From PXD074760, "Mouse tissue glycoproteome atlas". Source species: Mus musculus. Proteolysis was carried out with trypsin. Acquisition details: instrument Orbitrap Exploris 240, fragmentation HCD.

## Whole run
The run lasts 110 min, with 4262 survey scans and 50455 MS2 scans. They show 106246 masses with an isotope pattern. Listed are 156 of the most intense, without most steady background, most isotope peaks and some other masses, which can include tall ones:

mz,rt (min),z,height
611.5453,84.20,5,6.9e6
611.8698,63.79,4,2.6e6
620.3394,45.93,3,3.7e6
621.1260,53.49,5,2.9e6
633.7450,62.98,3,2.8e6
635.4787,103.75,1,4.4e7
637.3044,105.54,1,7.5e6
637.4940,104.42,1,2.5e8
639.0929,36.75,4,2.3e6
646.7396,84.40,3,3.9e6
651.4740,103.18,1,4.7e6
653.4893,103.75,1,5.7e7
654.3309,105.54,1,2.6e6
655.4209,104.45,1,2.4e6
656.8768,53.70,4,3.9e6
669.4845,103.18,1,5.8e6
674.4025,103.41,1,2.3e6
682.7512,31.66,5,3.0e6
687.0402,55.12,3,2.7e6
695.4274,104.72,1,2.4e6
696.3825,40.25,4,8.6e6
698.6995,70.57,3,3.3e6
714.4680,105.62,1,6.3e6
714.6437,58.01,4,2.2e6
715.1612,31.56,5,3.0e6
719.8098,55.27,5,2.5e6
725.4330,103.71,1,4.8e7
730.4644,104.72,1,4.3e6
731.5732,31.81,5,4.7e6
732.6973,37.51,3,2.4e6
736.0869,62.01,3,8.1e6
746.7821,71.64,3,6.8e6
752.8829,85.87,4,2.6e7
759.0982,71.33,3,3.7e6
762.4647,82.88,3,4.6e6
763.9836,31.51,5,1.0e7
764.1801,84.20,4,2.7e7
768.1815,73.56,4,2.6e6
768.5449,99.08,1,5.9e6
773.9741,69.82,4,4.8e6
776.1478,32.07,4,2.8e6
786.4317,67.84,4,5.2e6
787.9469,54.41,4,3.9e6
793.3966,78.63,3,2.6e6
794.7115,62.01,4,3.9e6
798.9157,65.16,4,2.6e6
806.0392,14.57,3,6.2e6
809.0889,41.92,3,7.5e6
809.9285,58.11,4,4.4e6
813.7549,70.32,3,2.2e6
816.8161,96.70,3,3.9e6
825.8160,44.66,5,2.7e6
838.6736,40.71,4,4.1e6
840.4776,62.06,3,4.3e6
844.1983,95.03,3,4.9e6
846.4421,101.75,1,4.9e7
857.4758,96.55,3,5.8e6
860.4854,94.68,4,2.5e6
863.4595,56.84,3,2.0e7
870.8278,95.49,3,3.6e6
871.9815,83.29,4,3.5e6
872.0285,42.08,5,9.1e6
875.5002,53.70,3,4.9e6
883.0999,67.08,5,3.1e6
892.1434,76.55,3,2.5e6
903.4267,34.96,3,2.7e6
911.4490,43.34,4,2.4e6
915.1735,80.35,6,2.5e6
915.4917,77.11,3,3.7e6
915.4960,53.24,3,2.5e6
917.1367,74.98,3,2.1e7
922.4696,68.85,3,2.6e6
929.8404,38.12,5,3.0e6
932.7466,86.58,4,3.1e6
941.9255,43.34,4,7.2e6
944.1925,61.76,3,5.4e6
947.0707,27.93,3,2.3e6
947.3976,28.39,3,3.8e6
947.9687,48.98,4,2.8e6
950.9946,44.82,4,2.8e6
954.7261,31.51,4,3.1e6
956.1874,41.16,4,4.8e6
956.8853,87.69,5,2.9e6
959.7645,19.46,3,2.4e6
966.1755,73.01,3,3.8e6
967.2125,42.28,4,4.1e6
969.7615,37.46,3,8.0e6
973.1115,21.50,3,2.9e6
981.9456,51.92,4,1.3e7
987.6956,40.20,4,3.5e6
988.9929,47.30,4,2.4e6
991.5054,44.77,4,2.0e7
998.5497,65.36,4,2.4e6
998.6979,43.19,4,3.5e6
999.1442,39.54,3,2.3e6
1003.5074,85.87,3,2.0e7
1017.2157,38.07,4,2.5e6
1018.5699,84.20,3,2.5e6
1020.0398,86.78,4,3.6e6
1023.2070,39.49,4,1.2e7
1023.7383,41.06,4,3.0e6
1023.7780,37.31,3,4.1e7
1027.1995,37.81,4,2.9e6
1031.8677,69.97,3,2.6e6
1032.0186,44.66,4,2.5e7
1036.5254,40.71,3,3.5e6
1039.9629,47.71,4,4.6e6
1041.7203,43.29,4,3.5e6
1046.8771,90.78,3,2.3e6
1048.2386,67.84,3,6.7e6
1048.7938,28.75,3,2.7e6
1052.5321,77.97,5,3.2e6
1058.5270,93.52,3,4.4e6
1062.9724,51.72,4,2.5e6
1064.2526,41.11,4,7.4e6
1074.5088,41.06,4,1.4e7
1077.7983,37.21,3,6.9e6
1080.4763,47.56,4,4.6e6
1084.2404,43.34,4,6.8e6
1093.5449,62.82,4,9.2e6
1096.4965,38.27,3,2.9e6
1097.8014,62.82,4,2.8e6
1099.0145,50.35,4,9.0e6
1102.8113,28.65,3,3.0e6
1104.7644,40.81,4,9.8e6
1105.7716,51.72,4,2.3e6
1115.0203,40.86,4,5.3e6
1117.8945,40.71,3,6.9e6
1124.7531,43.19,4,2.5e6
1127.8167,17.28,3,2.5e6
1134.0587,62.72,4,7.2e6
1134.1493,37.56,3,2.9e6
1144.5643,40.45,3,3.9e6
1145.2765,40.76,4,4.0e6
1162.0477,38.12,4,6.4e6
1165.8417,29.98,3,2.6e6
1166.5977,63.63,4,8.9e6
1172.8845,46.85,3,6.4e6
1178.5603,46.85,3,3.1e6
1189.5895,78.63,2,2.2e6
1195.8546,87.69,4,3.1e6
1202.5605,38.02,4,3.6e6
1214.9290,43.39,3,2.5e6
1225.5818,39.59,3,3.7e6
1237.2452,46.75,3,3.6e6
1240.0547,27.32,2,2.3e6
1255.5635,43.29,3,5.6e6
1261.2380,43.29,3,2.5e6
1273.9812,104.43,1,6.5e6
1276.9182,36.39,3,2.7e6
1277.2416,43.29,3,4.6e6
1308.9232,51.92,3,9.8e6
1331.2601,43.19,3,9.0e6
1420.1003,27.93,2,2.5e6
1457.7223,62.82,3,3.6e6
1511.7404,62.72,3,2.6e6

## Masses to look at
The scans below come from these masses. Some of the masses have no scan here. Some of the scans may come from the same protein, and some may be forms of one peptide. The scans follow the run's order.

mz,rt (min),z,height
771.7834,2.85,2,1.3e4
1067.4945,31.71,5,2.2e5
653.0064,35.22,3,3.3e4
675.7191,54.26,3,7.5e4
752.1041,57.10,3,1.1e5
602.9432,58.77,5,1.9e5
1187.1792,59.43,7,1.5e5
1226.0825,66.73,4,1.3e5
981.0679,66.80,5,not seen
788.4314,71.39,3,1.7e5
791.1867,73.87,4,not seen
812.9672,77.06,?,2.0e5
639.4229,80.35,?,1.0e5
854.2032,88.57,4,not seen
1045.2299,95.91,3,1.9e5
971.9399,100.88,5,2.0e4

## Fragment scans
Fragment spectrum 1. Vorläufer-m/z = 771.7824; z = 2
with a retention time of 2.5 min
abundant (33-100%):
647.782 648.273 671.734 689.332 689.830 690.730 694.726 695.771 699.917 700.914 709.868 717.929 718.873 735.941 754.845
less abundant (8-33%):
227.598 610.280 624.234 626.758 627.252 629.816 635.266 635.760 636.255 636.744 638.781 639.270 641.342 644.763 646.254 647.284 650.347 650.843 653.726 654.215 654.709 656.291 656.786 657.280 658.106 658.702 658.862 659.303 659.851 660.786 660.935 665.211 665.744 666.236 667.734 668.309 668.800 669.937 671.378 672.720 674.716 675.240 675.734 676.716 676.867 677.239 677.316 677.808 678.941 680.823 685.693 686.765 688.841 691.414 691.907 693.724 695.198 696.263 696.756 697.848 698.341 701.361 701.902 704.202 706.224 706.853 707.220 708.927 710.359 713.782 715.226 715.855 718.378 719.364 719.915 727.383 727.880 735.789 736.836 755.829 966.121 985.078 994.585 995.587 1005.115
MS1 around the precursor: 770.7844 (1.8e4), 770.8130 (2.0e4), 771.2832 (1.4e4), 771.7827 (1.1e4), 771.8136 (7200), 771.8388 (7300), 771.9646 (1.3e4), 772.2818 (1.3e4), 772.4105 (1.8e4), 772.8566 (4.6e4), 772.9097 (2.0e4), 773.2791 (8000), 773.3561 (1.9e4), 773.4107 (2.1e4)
Identified fragments: nothing assigned
Best candidate: no confident match

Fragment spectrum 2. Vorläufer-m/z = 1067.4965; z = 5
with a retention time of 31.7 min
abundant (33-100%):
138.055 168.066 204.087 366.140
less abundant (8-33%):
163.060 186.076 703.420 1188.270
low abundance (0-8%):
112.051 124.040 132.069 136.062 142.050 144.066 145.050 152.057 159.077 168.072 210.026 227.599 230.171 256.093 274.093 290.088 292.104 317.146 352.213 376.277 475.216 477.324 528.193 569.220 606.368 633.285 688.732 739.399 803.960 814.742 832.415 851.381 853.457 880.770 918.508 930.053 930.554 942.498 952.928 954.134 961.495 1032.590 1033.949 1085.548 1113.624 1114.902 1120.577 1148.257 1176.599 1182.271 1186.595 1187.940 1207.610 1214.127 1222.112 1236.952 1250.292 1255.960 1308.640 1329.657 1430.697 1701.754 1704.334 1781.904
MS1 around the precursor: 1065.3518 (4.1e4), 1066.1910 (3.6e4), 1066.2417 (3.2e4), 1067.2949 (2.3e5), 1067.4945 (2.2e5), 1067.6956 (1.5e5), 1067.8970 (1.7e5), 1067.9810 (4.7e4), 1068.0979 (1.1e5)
Identified fragments:
376.277 → y_1 +K[TMT6plex]
477.324 → y_2 +T
606.368 → y_3 +E
703.420 → y_4 +P
352.213 → y_4++
918.508 → y_6 +SQ
739.399 → b_10++
853.457 → b_12++ +LD
961.495 → b_14++ +TD
1085.548 → b_16++ +FT
814.742 → b_19+++ +SNA
138.055 → ox HexNAc fragment
144.066 → ox HexNAc fragment
168.066 → ox HexNAc-2H2O
186.076 → ox HexNAc-H2O
204.087 → ox HexNAc
366.140 → ox HexHexNAc
528.193 → ox Hex2HexNAc
1120.577 → Y0+++
1188.270 → Y1+++
1236.952 → Y1+Fuc+++
1255.960 → Y2+++
1781.904 → Y1++
159.077 → internal AS
230.171 → whole tag
Best candidate: [TMT6plex]-TGHTNAHGK[TMT6plex]DLDTDFTSNASQPETK[TMT6plex], glycosylated (about 1972 Da of glycan, composition uncertain), taking the precursor as the M+2 isotope peak - fairly confident, 90%

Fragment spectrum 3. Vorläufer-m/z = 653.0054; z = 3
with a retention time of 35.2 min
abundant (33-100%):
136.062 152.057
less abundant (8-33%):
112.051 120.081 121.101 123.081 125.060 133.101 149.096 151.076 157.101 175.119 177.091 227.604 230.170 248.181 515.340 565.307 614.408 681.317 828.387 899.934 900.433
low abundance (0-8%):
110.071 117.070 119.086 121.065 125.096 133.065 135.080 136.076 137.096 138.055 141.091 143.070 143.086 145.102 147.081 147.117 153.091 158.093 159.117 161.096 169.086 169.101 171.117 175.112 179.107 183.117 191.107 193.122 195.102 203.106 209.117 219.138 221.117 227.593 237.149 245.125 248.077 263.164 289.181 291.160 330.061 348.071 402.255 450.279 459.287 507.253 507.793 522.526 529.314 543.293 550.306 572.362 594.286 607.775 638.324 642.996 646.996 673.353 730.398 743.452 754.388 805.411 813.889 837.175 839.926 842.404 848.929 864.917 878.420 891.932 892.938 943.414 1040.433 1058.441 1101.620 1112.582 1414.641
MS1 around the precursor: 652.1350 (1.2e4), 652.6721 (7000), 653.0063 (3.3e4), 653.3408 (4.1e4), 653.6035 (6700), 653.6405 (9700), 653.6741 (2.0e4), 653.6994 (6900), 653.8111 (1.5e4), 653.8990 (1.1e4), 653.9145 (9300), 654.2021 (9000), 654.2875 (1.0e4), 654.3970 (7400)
Identified fragments:
175.119 → y_1 +R
507.253 → y_5
594.286 → y_6 +S
681.317 → y_7 +S
828.387 → y_8 +F
943.414 → y_9 +D
1058.441 → y_10 +D
607.775 → y_11++ +R
813.889 → y_15++
402.255 → b_2 +[TMT6plex]-TA
515.340 → b_3 +L
614.408 → b_4 +V
743.452 → b_5 +E
450.279 → b_6++ +R
507.793 → b_7++ +D
565.307 → b_8++ +D
754.388 → b_12++
891.932 → b_15++ +TSS
158.093 → y_1-NH3
245.125 → y_2-NH3
1040.433 → y_10-H2O
1112.582 → b_8-NH3
673.353 → b_10-H2O++
646.996 → precursor-H2O+++
120.081 → imm. F
230.170 → whole tag
Best candidate: [TMT6plex]-TALVERDDFSSGTSSR - confident, 99%

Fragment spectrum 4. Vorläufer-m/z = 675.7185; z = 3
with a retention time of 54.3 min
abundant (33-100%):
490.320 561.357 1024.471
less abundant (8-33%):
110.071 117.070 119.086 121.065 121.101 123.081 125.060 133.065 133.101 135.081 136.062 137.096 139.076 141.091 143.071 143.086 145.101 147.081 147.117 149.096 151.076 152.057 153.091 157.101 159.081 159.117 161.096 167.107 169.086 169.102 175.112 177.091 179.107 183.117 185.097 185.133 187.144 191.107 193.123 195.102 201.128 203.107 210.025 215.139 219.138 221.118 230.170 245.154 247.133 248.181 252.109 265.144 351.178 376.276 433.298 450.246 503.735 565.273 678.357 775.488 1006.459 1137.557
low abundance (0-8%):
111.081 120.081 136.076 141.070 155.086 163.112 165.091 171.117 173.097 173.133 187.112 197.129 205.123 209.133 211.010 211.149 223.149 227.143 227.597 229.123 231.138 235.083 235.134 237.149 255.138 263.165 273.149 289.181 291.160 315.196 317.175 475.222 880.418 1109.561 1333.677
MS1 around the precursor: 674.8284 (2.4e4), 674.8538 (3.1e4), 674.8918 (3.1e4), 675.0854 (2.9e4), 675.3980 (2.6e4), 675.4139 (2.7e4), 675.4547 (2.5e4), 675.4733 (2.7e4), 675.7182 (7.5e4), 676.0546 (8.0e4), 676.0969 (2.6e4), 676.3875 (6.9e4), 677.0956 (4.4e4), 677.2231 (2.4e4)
Identified fragments:
376.276 → y_1 +K[TMT6plex]
433.298 → y_2 +G
490.320 → y_3 +G
561.357 → y_4 +A
775.488 → y_6 +TI
252.109 → b_2 +NH
351.178 → b_3 +V
450.246 → b_4 +V
565.273 → b_5 +D
678.357 → b_6 +I
880.418 → b_8 +SD
1024.471 → b_10 +SG
1137.557 → b_11 +L
237.149 → y_3-NH3++
235.083 → b_2-NH3
475.222 → b_9-H2O++
1006.459 → b_10-H2O
503.735 → b_10-H2O++
1333.677 → b_13-H2O
1109.561 → a_11
110.071 → imm. H
230.170 → whole tag
Best candidate: NHVVDISDSGLITIAGGK[TMT6plex] - confident, 99%

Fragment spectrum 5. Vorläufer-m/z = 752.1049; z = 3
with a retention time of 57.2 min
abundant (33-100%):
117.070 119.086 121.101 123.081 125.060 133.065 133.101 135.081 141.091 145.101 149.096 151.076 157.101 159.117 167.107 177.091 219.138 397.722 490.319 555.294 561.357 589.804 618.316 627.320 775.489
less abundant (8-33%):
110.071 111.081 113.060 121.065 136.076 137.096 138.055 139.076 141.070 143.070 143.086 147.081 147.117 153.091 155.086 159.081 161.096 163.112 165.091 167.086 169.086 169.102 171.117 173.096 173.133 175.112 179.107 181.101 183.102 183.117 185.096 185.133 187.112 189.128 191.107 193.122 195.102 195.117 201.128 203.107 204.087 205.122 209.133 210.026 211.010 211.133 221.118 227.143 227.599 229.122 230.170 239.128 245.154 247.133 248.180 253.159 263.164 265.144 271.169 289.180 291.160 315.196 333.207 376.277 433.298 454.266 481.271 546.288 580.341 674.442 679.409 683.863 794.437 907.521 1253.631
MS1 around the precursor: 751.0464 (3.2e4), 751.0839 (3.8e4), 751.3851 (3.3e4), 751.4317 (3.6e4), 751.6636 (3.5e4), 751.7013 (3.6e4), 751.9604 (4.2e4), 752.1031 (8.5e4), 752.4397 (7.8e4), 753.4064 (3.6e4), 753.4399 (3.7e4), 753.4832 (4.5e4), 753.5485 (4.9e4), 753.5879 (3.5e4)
Relative to scan 4, the neutral mass is about 229.16 Da heavier. The peaks in common include that scan's y_1, y_2, y_3, y_4 and y_6. Moved by the same mass: that scan's b_2 to 481.271, b_3 to 580.341, b_4 to 679.409, b_5 to 794.437, b_6 to 907.521.
Identified fragments:
376.277 → y_1 +K[TMT6plex]
433.298 → y_2 +G
490.319 → y_3 +G
561.357 → y_4 +A
674.442 → y_5 +I
775.489 → y_6 +T
481.271 → b_2 +[TMT6plex]-NH
580.341 → b_3 +V
679.409 → b_4 +V
794.437 → b_5 +D
397.722 → b_5++
907.521 → b_6 +I
454.266 → b_6++
555.294 → b_8++ +SD
1253.631 → b_10 +SG
627.320 → b_10++
683.863 → b_11++ +L
546.288 → b_8-H2O++
589.804 → b_9-H2O++
618.316 → b_10-H2O++
110.071 → imm. H
230.170 → whole tag
Best candidate: [TMT6plex]-NHVVDISDSGLITIAGGK[TMT6plex] - confident, 99%

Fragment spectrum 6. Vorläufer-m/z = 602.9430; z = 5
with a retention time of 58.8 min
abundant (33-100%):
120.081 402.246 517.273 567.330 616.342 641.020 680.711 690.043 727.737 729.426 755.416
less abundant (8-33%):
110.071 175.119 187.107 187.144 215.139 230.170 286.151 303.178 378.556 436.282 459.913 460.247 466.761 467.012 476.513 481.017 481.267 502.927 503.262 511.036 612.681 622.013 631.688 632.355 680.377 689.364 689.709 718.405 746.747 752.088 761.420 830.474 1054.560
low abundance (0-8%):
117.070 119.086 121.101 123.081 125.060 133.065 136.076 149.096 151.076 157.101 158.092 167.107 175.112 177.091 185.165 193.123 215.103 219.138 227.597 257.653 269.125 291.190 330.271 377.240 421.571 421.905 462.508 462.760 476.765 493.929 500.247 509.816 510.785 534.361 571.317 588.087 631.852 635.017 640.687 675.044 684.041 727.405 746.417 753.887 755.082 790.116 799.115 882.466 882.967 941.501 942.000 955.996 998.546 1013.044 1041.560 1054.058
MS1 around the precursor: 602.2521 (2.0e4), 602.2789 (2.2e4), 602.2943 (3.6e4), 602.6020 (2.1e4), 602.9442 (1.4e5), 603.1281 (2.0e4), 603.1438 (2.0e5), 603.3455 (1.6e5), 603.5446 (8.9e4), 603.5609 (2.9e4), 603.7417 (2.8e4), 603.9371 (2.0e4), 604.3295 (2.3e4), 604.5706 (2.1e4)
Identified fragments:
175.119 → y_1 +R
303.178 → y_2 +Q
402.246 → y_3 +V
517.273 → y_4 +D
616.342 → y_5 +V
729.426 → y_6 +I
830.474 → y_7 +T
377.240 → b_1 +[TMT6plex]-F
257.653 → b_2++ +H
436.282 → b_3++ +K[TMT6plex]
291.190 → b_3+++
509.816 → b_4++ +F
567.330 → b_5++ +D
378.556 → b_5+++
631.852 → b_6++ +E
421.571 → b_6+++
689.364 → b_7++ +D
459.913 → b_7+++
753.887 → b_8++ +E
502.927 → b_8+++
622.013 → b_9+++ +K[TMT6plex]
641.020 → b_10+++ +G
690.043 → b_11+++ +F
727.737 → b_12+++ +I
761.420 → b_13+++ +T
799.115 → b_14+++ +I
158.092 → y_1-NH3
286.151 → y_2-NH3
500.247 → y_4-NH3
187.107 → internal VD-CO
187.144 → internal IT-CO
215.103 → internal VD
215.139 → internal IT
110.071 → imm. H
120.081 → imm. F
230.170 → whole tag
421.905 → b_6+++ M+1
460.247 → b_7+++ M+1
503.262 → b_8+++ M+1
Best candidate: [TMT6plex]-FHK[TMT6plex]FDEDEK[TMT6plex]GFITIVDVQR - confident, 99%

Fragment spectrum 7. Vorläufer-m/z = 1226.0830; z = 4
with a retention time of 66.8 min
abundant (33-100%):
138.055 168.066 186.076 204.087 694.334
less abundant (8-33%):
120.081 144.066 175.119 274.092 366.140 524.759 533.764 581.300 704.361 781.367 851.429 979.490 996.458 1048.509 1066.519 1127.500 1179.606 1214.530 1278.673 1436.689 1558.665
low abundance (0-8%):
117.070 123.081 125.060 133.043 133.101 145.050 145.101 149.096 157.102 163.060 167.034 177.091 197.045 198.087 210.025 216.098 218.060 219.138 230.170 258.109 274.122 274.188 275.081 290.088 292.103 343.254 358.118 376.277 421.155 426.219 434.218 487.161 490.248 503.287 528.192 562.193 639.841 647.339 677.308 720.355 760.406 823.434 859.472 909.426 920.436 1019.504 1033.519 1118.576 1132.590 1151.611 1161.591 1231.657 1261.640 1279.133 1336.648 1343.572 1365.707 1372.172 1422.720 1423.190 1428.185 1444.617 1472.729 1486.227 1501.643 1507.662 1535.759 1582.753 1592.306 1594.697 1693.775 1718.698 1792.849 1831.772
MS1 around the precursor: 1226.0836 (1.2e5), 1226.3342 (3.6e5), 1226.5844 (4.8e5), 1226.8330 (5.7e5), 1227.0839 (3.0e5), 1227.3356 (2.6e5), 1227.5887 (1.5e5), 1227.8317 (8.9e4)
Identified fragments:
175.119 → y_1 +R
274.188 → y_2 +V
434.218 → y_3 +C[Carbamidomethyl]
694.334 → y_5 +PY
781.367 → y_6 +S
909.426 → y_7 +Q
996.458 → y_8 +S
1127.500 → y_9 +M
1214.530 → y_10 +S
1343.572 → y_11 +E
1444.617 → y_12 +T
1501.643 → y_13 +G
1558.665 → y_14 +G
1718.698 → y_15 +C[Carbamidomethyl]
1831.772 → y_16 +L
343.254 → b_1 +[TMT6plex]-L
503.287 → b_2 +C[Carbamidomethyl]
647.339 → b_4 +GS
704.361 → b_5 +G
851.429 → b_6 +F
979.490 → b_7 +Q
1066.519 → b_8 +S
1179.606 → b_9 +I
1278.673 → b_10 +V
1365.707 → b_11 +S
1422.720 → b_12 +G
1582.753 → b_13 +C[Carbamidomethyl]
1279.133 → b_19++
1336.648 → b_20++ +D
1372.172 → b_21++ +A
1436.689 → b_22++ +E
1486.227 → b_23++ +V
1535.759 → b_24++ +V
1592.306 → b_25++ +L
677.308 → y_5-NH3
1048.509 → b_8-H2O
1161.591 → b_9-H2O
1261.640 → b_10-NH3
1693.775 → b_14-NH3
1428.185 → b_22-NH3++
823.434 → a_6
1151.611 → a_9
198.087 → internal QS-H2O
216.098 → internal QS
218.060 → internal C[Carbamidomethyl]G
258.109 → internal QE
274.122 → internal IC[Carbamidomethyl]
275.081 → internal C[Carbamidomethyl]GG
421.155 → internal PYC[Carbamidomethyl]
720.355 → internal C[Carbamidomethyl]SK[TMT6plex]D
120.081 → imm. F
133.043 → imm. C(cam)
230.170 → whole tag
Best candidate: [TMT6plex]-LC[Carbamidomethyl]GSGFQSIVSGC[Carbamidomethyl]QEIC[Carbamidomethyl]SK[TMT6plex]DAEVVLC[Carbamidomethyl]GGTESMSQSPYC[Carbamidomethyl]VR - confident, 99%

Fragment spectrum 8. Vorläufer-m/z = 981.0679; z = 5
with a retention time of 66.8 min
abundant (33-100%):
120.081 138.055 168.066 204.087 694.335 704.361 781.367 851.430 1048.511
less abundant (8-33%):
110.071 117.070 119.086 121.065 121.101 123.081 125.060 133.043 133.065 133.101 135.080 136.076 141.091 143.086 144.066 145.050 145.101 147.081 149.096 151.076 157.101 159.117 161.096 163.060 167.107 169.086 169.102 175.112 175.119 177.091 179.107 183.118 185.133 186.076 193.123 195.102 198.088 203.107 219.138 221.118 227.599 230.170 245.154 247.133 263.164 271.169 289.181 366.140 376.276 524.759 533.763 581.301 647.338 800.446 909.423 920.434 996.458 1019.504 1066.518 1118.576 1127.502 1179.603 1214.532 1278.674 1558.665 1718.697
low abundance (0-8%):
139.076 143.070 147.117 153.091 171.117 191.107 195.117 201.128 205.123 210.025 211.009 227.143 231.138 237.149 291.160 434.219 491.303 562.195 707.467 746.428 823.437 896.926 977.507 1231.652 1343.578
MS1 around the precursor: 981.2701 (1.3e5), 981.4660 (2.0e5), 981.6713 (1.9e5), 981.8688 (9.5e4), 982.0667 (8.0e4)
Same neutral mass as scan 7, in a different charge state and at about the same time. Recurring here: that scan's y_6, y_7, y_8, y_9, y_10, y_11, y_14 and y_15.
Identified fragments:
175.119 → y_1 +R
434.219 → y_3 +C[Carbamidomethyl]V
694.335 → y_5 +PY
781.367 → y_6 +S
909.423 → y_7 +Q
996.458 → y_8 +S
1127.502 → y_9 +M
1214.532 → y_10 +S
1343.578 → y_11 +E
1558.665 → y_14 +GGT
1718.697 → y_15 +C[Carbamidomethyl]
647.338 → b_4
704.361 → b_5 +G
851.430 → b_6 +F
1066.518 → b_8 +QS
1179.603 → b_9 +I
1278.674 → b_10 +V
1048.511 → b_8-H2O
823.437 → a_6
120.081 → imm. F
133.043 → imm. C(cam)
136.076 → imm. Y
230.170 → whole tag
Best candidate: [TMT6plex]-LC[Carbamidomethyl]GSGFQSIVSGC[Carbamidomethyl]QEIC[Carbamidomethyl]SK[TMT6plex]DAEVVLC[Carbamidomethyl]GGTESMSQSPYC[Carbamidomethyl]VR - fairly confident, 90%

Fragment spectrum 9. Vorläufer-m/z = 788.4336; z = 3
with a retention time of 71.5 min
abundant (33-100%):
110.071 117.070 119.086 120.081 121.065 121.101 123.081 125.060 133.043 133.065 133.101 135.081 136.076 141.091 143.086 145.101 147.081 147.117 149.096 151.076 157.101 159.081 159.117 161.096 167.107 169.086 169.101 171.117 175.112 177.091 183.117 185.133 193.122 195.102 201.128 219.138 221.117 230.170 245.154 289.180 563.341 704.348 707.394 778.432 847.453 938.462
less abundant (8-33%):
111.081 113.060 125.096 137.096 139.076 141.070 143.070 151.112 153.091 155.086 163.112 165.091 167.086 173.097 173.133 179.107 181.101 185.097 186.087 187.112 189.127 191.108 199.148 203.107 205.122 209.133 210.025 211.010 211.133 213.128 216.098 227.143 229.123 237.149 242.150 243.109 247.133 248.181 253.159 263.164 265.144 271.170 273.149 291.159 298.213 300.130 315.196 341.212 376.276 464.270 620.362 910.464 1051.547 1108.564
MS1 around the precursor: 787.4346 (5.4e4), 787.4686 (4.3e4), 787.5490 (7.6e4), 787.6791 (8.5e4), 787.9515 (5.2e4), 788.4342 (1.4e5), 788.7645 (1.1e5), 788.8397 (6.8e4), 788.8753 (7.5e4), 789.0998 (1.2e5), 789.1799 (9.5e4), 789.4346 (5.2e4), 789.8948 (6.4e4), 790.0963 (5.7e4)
Identified fragments:
464.270 → b_2 +[TMT6plex]-YA
563.341 → b_3 +V
620.362 → b_4 +G
707.394 → b_5 +S
778.432 → b_6 +A
938.462 → b_7 +C[Carbamidomethyl]
1051.547 → b_8 +I
1108.564 → b_9 +G
910.464 → a_7
133.043 → imm. C(cam)
136.076 → imm. Y
230.170 → whole tag
Best candidate: [TMT6plex]-YAVGSAC[Carbamidomethyl]IGGGQGIALIIQNTA - fairly confident, 90%

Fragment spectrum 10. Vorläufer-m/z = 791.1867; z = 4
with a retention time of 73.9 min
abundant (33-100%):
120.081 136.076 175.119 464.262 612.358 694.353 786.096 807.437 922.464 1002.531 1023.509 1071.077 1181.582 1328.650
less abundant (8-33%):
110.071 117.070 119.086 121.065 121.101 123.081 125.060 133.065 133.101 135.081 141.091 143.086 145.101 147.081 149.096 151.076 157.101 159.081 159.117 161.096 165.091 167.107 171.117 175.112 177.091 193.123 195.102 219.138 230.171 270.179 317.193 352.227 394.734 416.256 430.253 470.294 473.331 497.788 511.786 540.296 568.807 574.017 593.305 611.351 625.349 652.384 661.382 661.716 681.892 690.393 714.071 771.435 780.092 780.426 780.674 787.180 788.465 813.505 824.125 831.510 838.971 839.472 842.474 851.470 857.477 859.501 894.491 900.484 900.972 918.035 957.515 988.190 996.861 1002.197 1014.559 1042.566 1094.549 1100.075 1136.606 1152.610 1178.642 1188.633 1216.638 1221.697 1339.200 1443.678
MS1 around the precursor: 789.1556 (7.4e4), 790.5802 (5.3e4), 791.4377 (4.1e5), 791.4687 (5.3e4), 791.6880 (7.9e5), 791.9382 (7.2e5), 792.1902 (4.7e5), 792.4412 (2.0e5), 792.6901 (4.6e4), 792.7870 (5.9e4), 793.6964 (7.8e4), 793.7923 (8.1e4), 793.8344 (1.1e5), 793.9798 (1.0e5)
Identified fragments:
175.119 → y_1 +R
317.193 → y_3 +AA
464.262 → y_4 +F
593.305 → y_5 +E
694.353 → y_6 +T
807.437 → y_7 +L
900.484 → y_14++
788.465 → b_5
394.734 → b_5++
859.501 → b_6 +A
430.253 → b_6++
511.786 → b_7++ +Y
540.296 → b_8++ +G
1136.606 → b_9 +G
568.807 → b_9++
625.349 → b_10++ +L
681.892 → b_11++ +L
574.017 → b_12+++ +K[TMT6plex]
918.035 → b_13++ +D
612.358 → b_13+++
661.382 → b_14+++ +F
690.393 → b_15+++ +S
714.071 → b_16+++ +A
470.294 → b_2-NH3
771.435 → b_5-NH3
842.474 → b_6-NH3
831.510 → a_6
120.081 → imm. F
136.076 → imm. Y
230.171 → whole tag
661.716 → b_14+++ M+1
Best candidate: [TMT6plex]-RTPFGAYGGLLK[TMT6plex]DFSATNLTEFAAR - confident, 99%

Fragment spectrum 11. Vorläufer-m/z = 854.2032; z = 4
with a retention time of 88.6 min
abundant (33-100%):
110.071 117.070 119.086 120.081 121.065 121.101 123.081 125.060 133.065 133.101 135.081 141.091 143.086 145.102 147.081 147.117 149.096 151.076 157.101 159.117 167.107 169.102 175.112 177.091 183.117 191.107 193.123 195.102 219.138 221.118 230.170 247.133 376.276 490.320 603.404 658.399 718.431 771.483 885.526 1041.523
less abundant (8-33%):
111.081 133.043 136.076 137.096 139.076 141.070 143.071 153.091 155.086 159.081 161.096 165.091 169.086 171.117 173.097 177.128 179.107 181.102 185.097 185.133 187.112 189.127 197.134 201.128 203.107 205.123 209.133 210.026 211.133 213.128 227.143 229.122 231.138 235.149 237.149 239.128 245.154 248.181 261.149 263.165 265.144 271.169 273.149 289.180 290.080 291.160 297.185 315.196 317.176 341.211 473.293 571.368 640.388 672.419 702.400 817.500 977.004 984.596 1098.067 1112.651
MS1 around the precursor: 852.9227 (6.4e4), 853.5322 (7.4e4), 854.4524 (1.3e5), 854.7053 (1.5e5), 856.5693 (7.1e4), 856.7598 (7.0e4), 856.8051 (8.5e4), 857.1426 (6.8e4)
Identified fragments:
376.276 → y_1 +K[TMT6plex]
490.320 → y_2 +N
603.404 → y_3 +L
718.431 → y_4 +D
817.500 → y_5 +V
571.368 → b_3 +[TMT6plex]-VLE
658.399 → b_4 +S
771.483 → b_5 +I
885.526 → b_6 +N
984.596 → b_7 +V
1112.651 → b_8 +Q
977.004 → b_15++
1041.523 → b_16++ +E
1098.067 → b_17++ +I
473.293 → y_2-NH3
237.149 → y_2-NH3++
640.388 → b_4-H2O
110.071 → imm. H
133.043 → imm. C(cam)
230.170 → whole tag
Best candidate: [TMT6plex]-VLESINVQMDENTLHEILC[Carbamidomethyl]EVDLNK[TMT6plex] - confident, 99%

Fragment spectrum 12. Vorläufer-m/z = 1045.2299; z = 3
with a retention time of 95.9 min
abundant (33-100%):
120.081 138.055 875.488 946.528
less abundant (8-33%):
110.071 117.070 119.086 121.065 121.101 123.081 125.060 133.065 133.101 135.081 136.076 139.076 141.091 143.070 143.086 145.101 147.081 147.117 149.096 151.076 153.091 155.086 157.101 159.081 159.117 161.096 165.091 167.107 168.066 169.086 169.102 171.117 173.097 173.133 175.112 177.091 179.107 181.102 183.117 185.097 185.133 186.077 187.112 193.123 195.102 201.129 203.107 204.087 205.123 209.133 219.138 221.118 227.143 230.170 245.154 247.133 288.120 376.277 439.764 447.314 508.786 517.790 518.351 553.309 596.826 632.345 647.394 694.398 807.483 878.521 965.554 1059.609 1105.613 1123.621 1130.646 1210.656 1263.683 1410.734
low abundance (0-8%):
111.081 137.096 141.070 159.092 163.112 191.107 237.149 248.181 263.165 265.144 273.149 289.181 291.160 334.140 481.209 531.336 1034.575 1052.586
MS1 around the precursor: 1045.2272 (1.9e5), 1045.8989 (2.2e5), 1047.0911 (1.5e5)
Identified fragments:
376.277 → y_1 +K[TMT6plex]
447.314 → y_2 +A
518.351 → y_3 +A
647.394 → y_4 +E
875.488 → y_6 +PM
946.528 → y_7 +A
1059.609 → y_8 +L
1130.646 → y_9 +A
531.336 → b_3 +[TMT6plex]-TSL
694.398 → b_4 +Y
807.483 → b_5 +L
878.521 → b_6 +A
965.554 → b_7 +S
1052.586 → b_8 +S
1123.621 → b_9 +A
1210.656 → b_10 +S
1410.734 → b_12 +AE
1034.575 → b_8-H2O
1105.613 → b_9-H2O
1263.683 → b_11-H2O
288.120 → internal SAE
334.140 → internal FAD
481.209 → internal FFAD
120.081 → imm. F
136.076 → imm. Y
230.170 → whole tag
Best candidate: [TMT6plex]-TSLYLASSASAEFFADIALAPMEAAK[TMT6plex] - confident, 99%

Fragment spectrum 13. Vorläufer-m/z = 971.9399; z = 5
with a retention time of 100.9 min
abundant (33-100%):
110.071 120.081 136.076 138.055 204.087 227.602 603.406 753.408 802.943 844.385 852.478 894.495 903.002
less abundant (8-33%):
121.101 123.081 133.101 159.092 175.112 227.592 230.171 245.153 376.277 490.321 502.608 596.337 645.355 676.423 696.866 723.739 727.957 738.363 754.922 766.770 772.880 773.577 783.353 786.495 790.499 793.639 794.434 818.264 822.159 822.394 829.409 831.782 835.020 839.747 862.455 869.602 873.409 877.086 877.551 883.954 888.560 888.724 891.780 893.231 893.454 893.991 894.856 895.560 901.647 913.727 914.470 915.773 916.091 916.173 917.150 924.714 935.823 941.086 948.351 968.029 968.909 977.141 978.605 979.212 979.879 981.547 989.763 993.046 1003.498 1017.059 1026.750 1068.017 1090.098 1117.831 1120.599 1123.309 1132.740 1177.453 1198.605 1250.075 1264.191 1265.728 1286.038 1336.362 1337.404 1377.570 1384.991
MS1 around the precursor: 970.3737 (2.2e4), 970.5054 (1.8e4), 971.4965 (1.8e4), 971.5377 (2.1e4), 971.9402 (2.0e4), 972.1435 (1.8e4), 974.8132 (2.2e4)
Identified fragments:
376.277 → y_1 +K[TMT6plex]
490.321 → y_2 +N
603.406 → y_3 +L
696.866 → b_8++
753.408 → b_9++ +L
802.943 → b_10++ +V
852.478 → b_11++ +V
903.002 → b_12++ +T
1090.098 → b_16++
794.434 → b_10-NH3++
893.991 → b_12-H2O++
894.495 → b_12-NH3++
968.029 → b_13-NH3++
1017.059 → b_14-H2O++
110.071 → imm. H
120.081 → imm. F
136.076 → imm. Y
230.171 → whole tag
Best candidate: [TMT6plex]-SEC[Carbamidomethyl]TK[TMT6plex]AEQLVVTFVAGYIAGVFC[Carbamidomethyl]AIVSHPADSVVSVLNK[TMT6plex] selected as M+2 - fairly confident, 90%

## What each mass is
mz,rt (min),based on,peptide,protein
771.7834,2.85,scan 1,unassigned,-
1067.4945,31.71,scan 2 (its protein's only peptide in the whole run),"[TMT6plex]-TGHTNAHGK[TMT6plex]DLDTDFTSNASQPETK[TMT6plex] carrying about 1972 Da of N-glycan of unsettled composition, taking the precursor as the M+2 isotope peak",Cpd (rests on one peptide)
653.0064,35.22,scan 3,[TMT6plex]-TALVERDDFSSGTSSR,Gpd2
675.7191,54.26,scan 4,NHVVDISDSGLITIAGGK[TMT6plex],Gpd2
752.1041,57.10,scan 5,[TMT6plex]-NHVVDISDSGLITIAGGK[TMT6plex],Gpd2
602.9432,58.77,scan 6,[TMT6plex]-FHK[TMT6plex]FDEDEK[TMT6plex]GFITIVDVQR,Gpd2
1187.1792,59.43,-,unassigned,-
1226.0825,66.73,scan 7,[TMT6plex]-LC[Carbamidomethyl]GSGFQSIVSGC[Carbamidomethyl]QEIC[Carbamidomethyl]SK[TMT6plex]DAEVVLC[Carbamidomethyl]GGTESMSQSPYC[Carbamidomethyl]VR,Acaa2
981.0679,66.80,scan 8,[TMT6plex]-LC[Carbamidomethyl]GSGFQSIVSGC[Carbamidomethyl]QEIC[Carbamidomethyl]SK[TMT6plex]DAEVVLC[Carbamidomethyl]GGTESMSQSPYC[Carbamidomethyl]VR,Acaa2
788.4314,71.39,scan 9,[TMT6plex]-YAVGSAC[Carbamidomethyl]IGGGQGIALIIQNTA,Acaa2
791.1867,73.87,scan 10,[TMT6plex]-RTPFGAYGGLLK[TMT6plex]DFSATNLTEFAAR,a variant or close relative of Acaa2
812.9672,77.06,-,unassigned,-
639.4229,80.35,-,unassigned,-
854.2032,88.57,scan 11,[TMT6plex]-VLESINVQMDENTLHEILC[Carbamidomethyl]EVDLNK[TMT6plex],Gpd2
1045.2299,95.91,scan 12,[TMT6plex]-TSLYLASSASAEFFADIALAPMEAAK[TMT6plex],Slc25a3
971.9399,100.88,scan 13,[TMT6plex]-SEC[Carbamidomethyl]TK[TMT6plex]AEQLVVTFVAGYIAGVFC[Carbamidomethyl]AIVSHPADSVVSVLNK[TMT6plex] selected as M+2,Slc25a3

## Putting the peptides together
- Scans 3, 4, 5, 6 and 11: 4 peptides of Glycerol-3-phosphate dehydrogenase, mitochondrial (Gpd2, Q64521). These scans cover residues 95-110, 419-436 and 632-675 of its 727 residues.
- Scans 7, 8, 9 and 10: 3 peptides of 3-ketoacyl-CoA thiolase, mitochondrial (Acaa2, Q8BWT1) or of its close relatives.
- Scans 12 and 13: 2 peptides of Solute carrier family 25 member 3 (Slc25a3, Q8VEM8). These scans cover residues 157-182 and 250-288 of its 357 residues.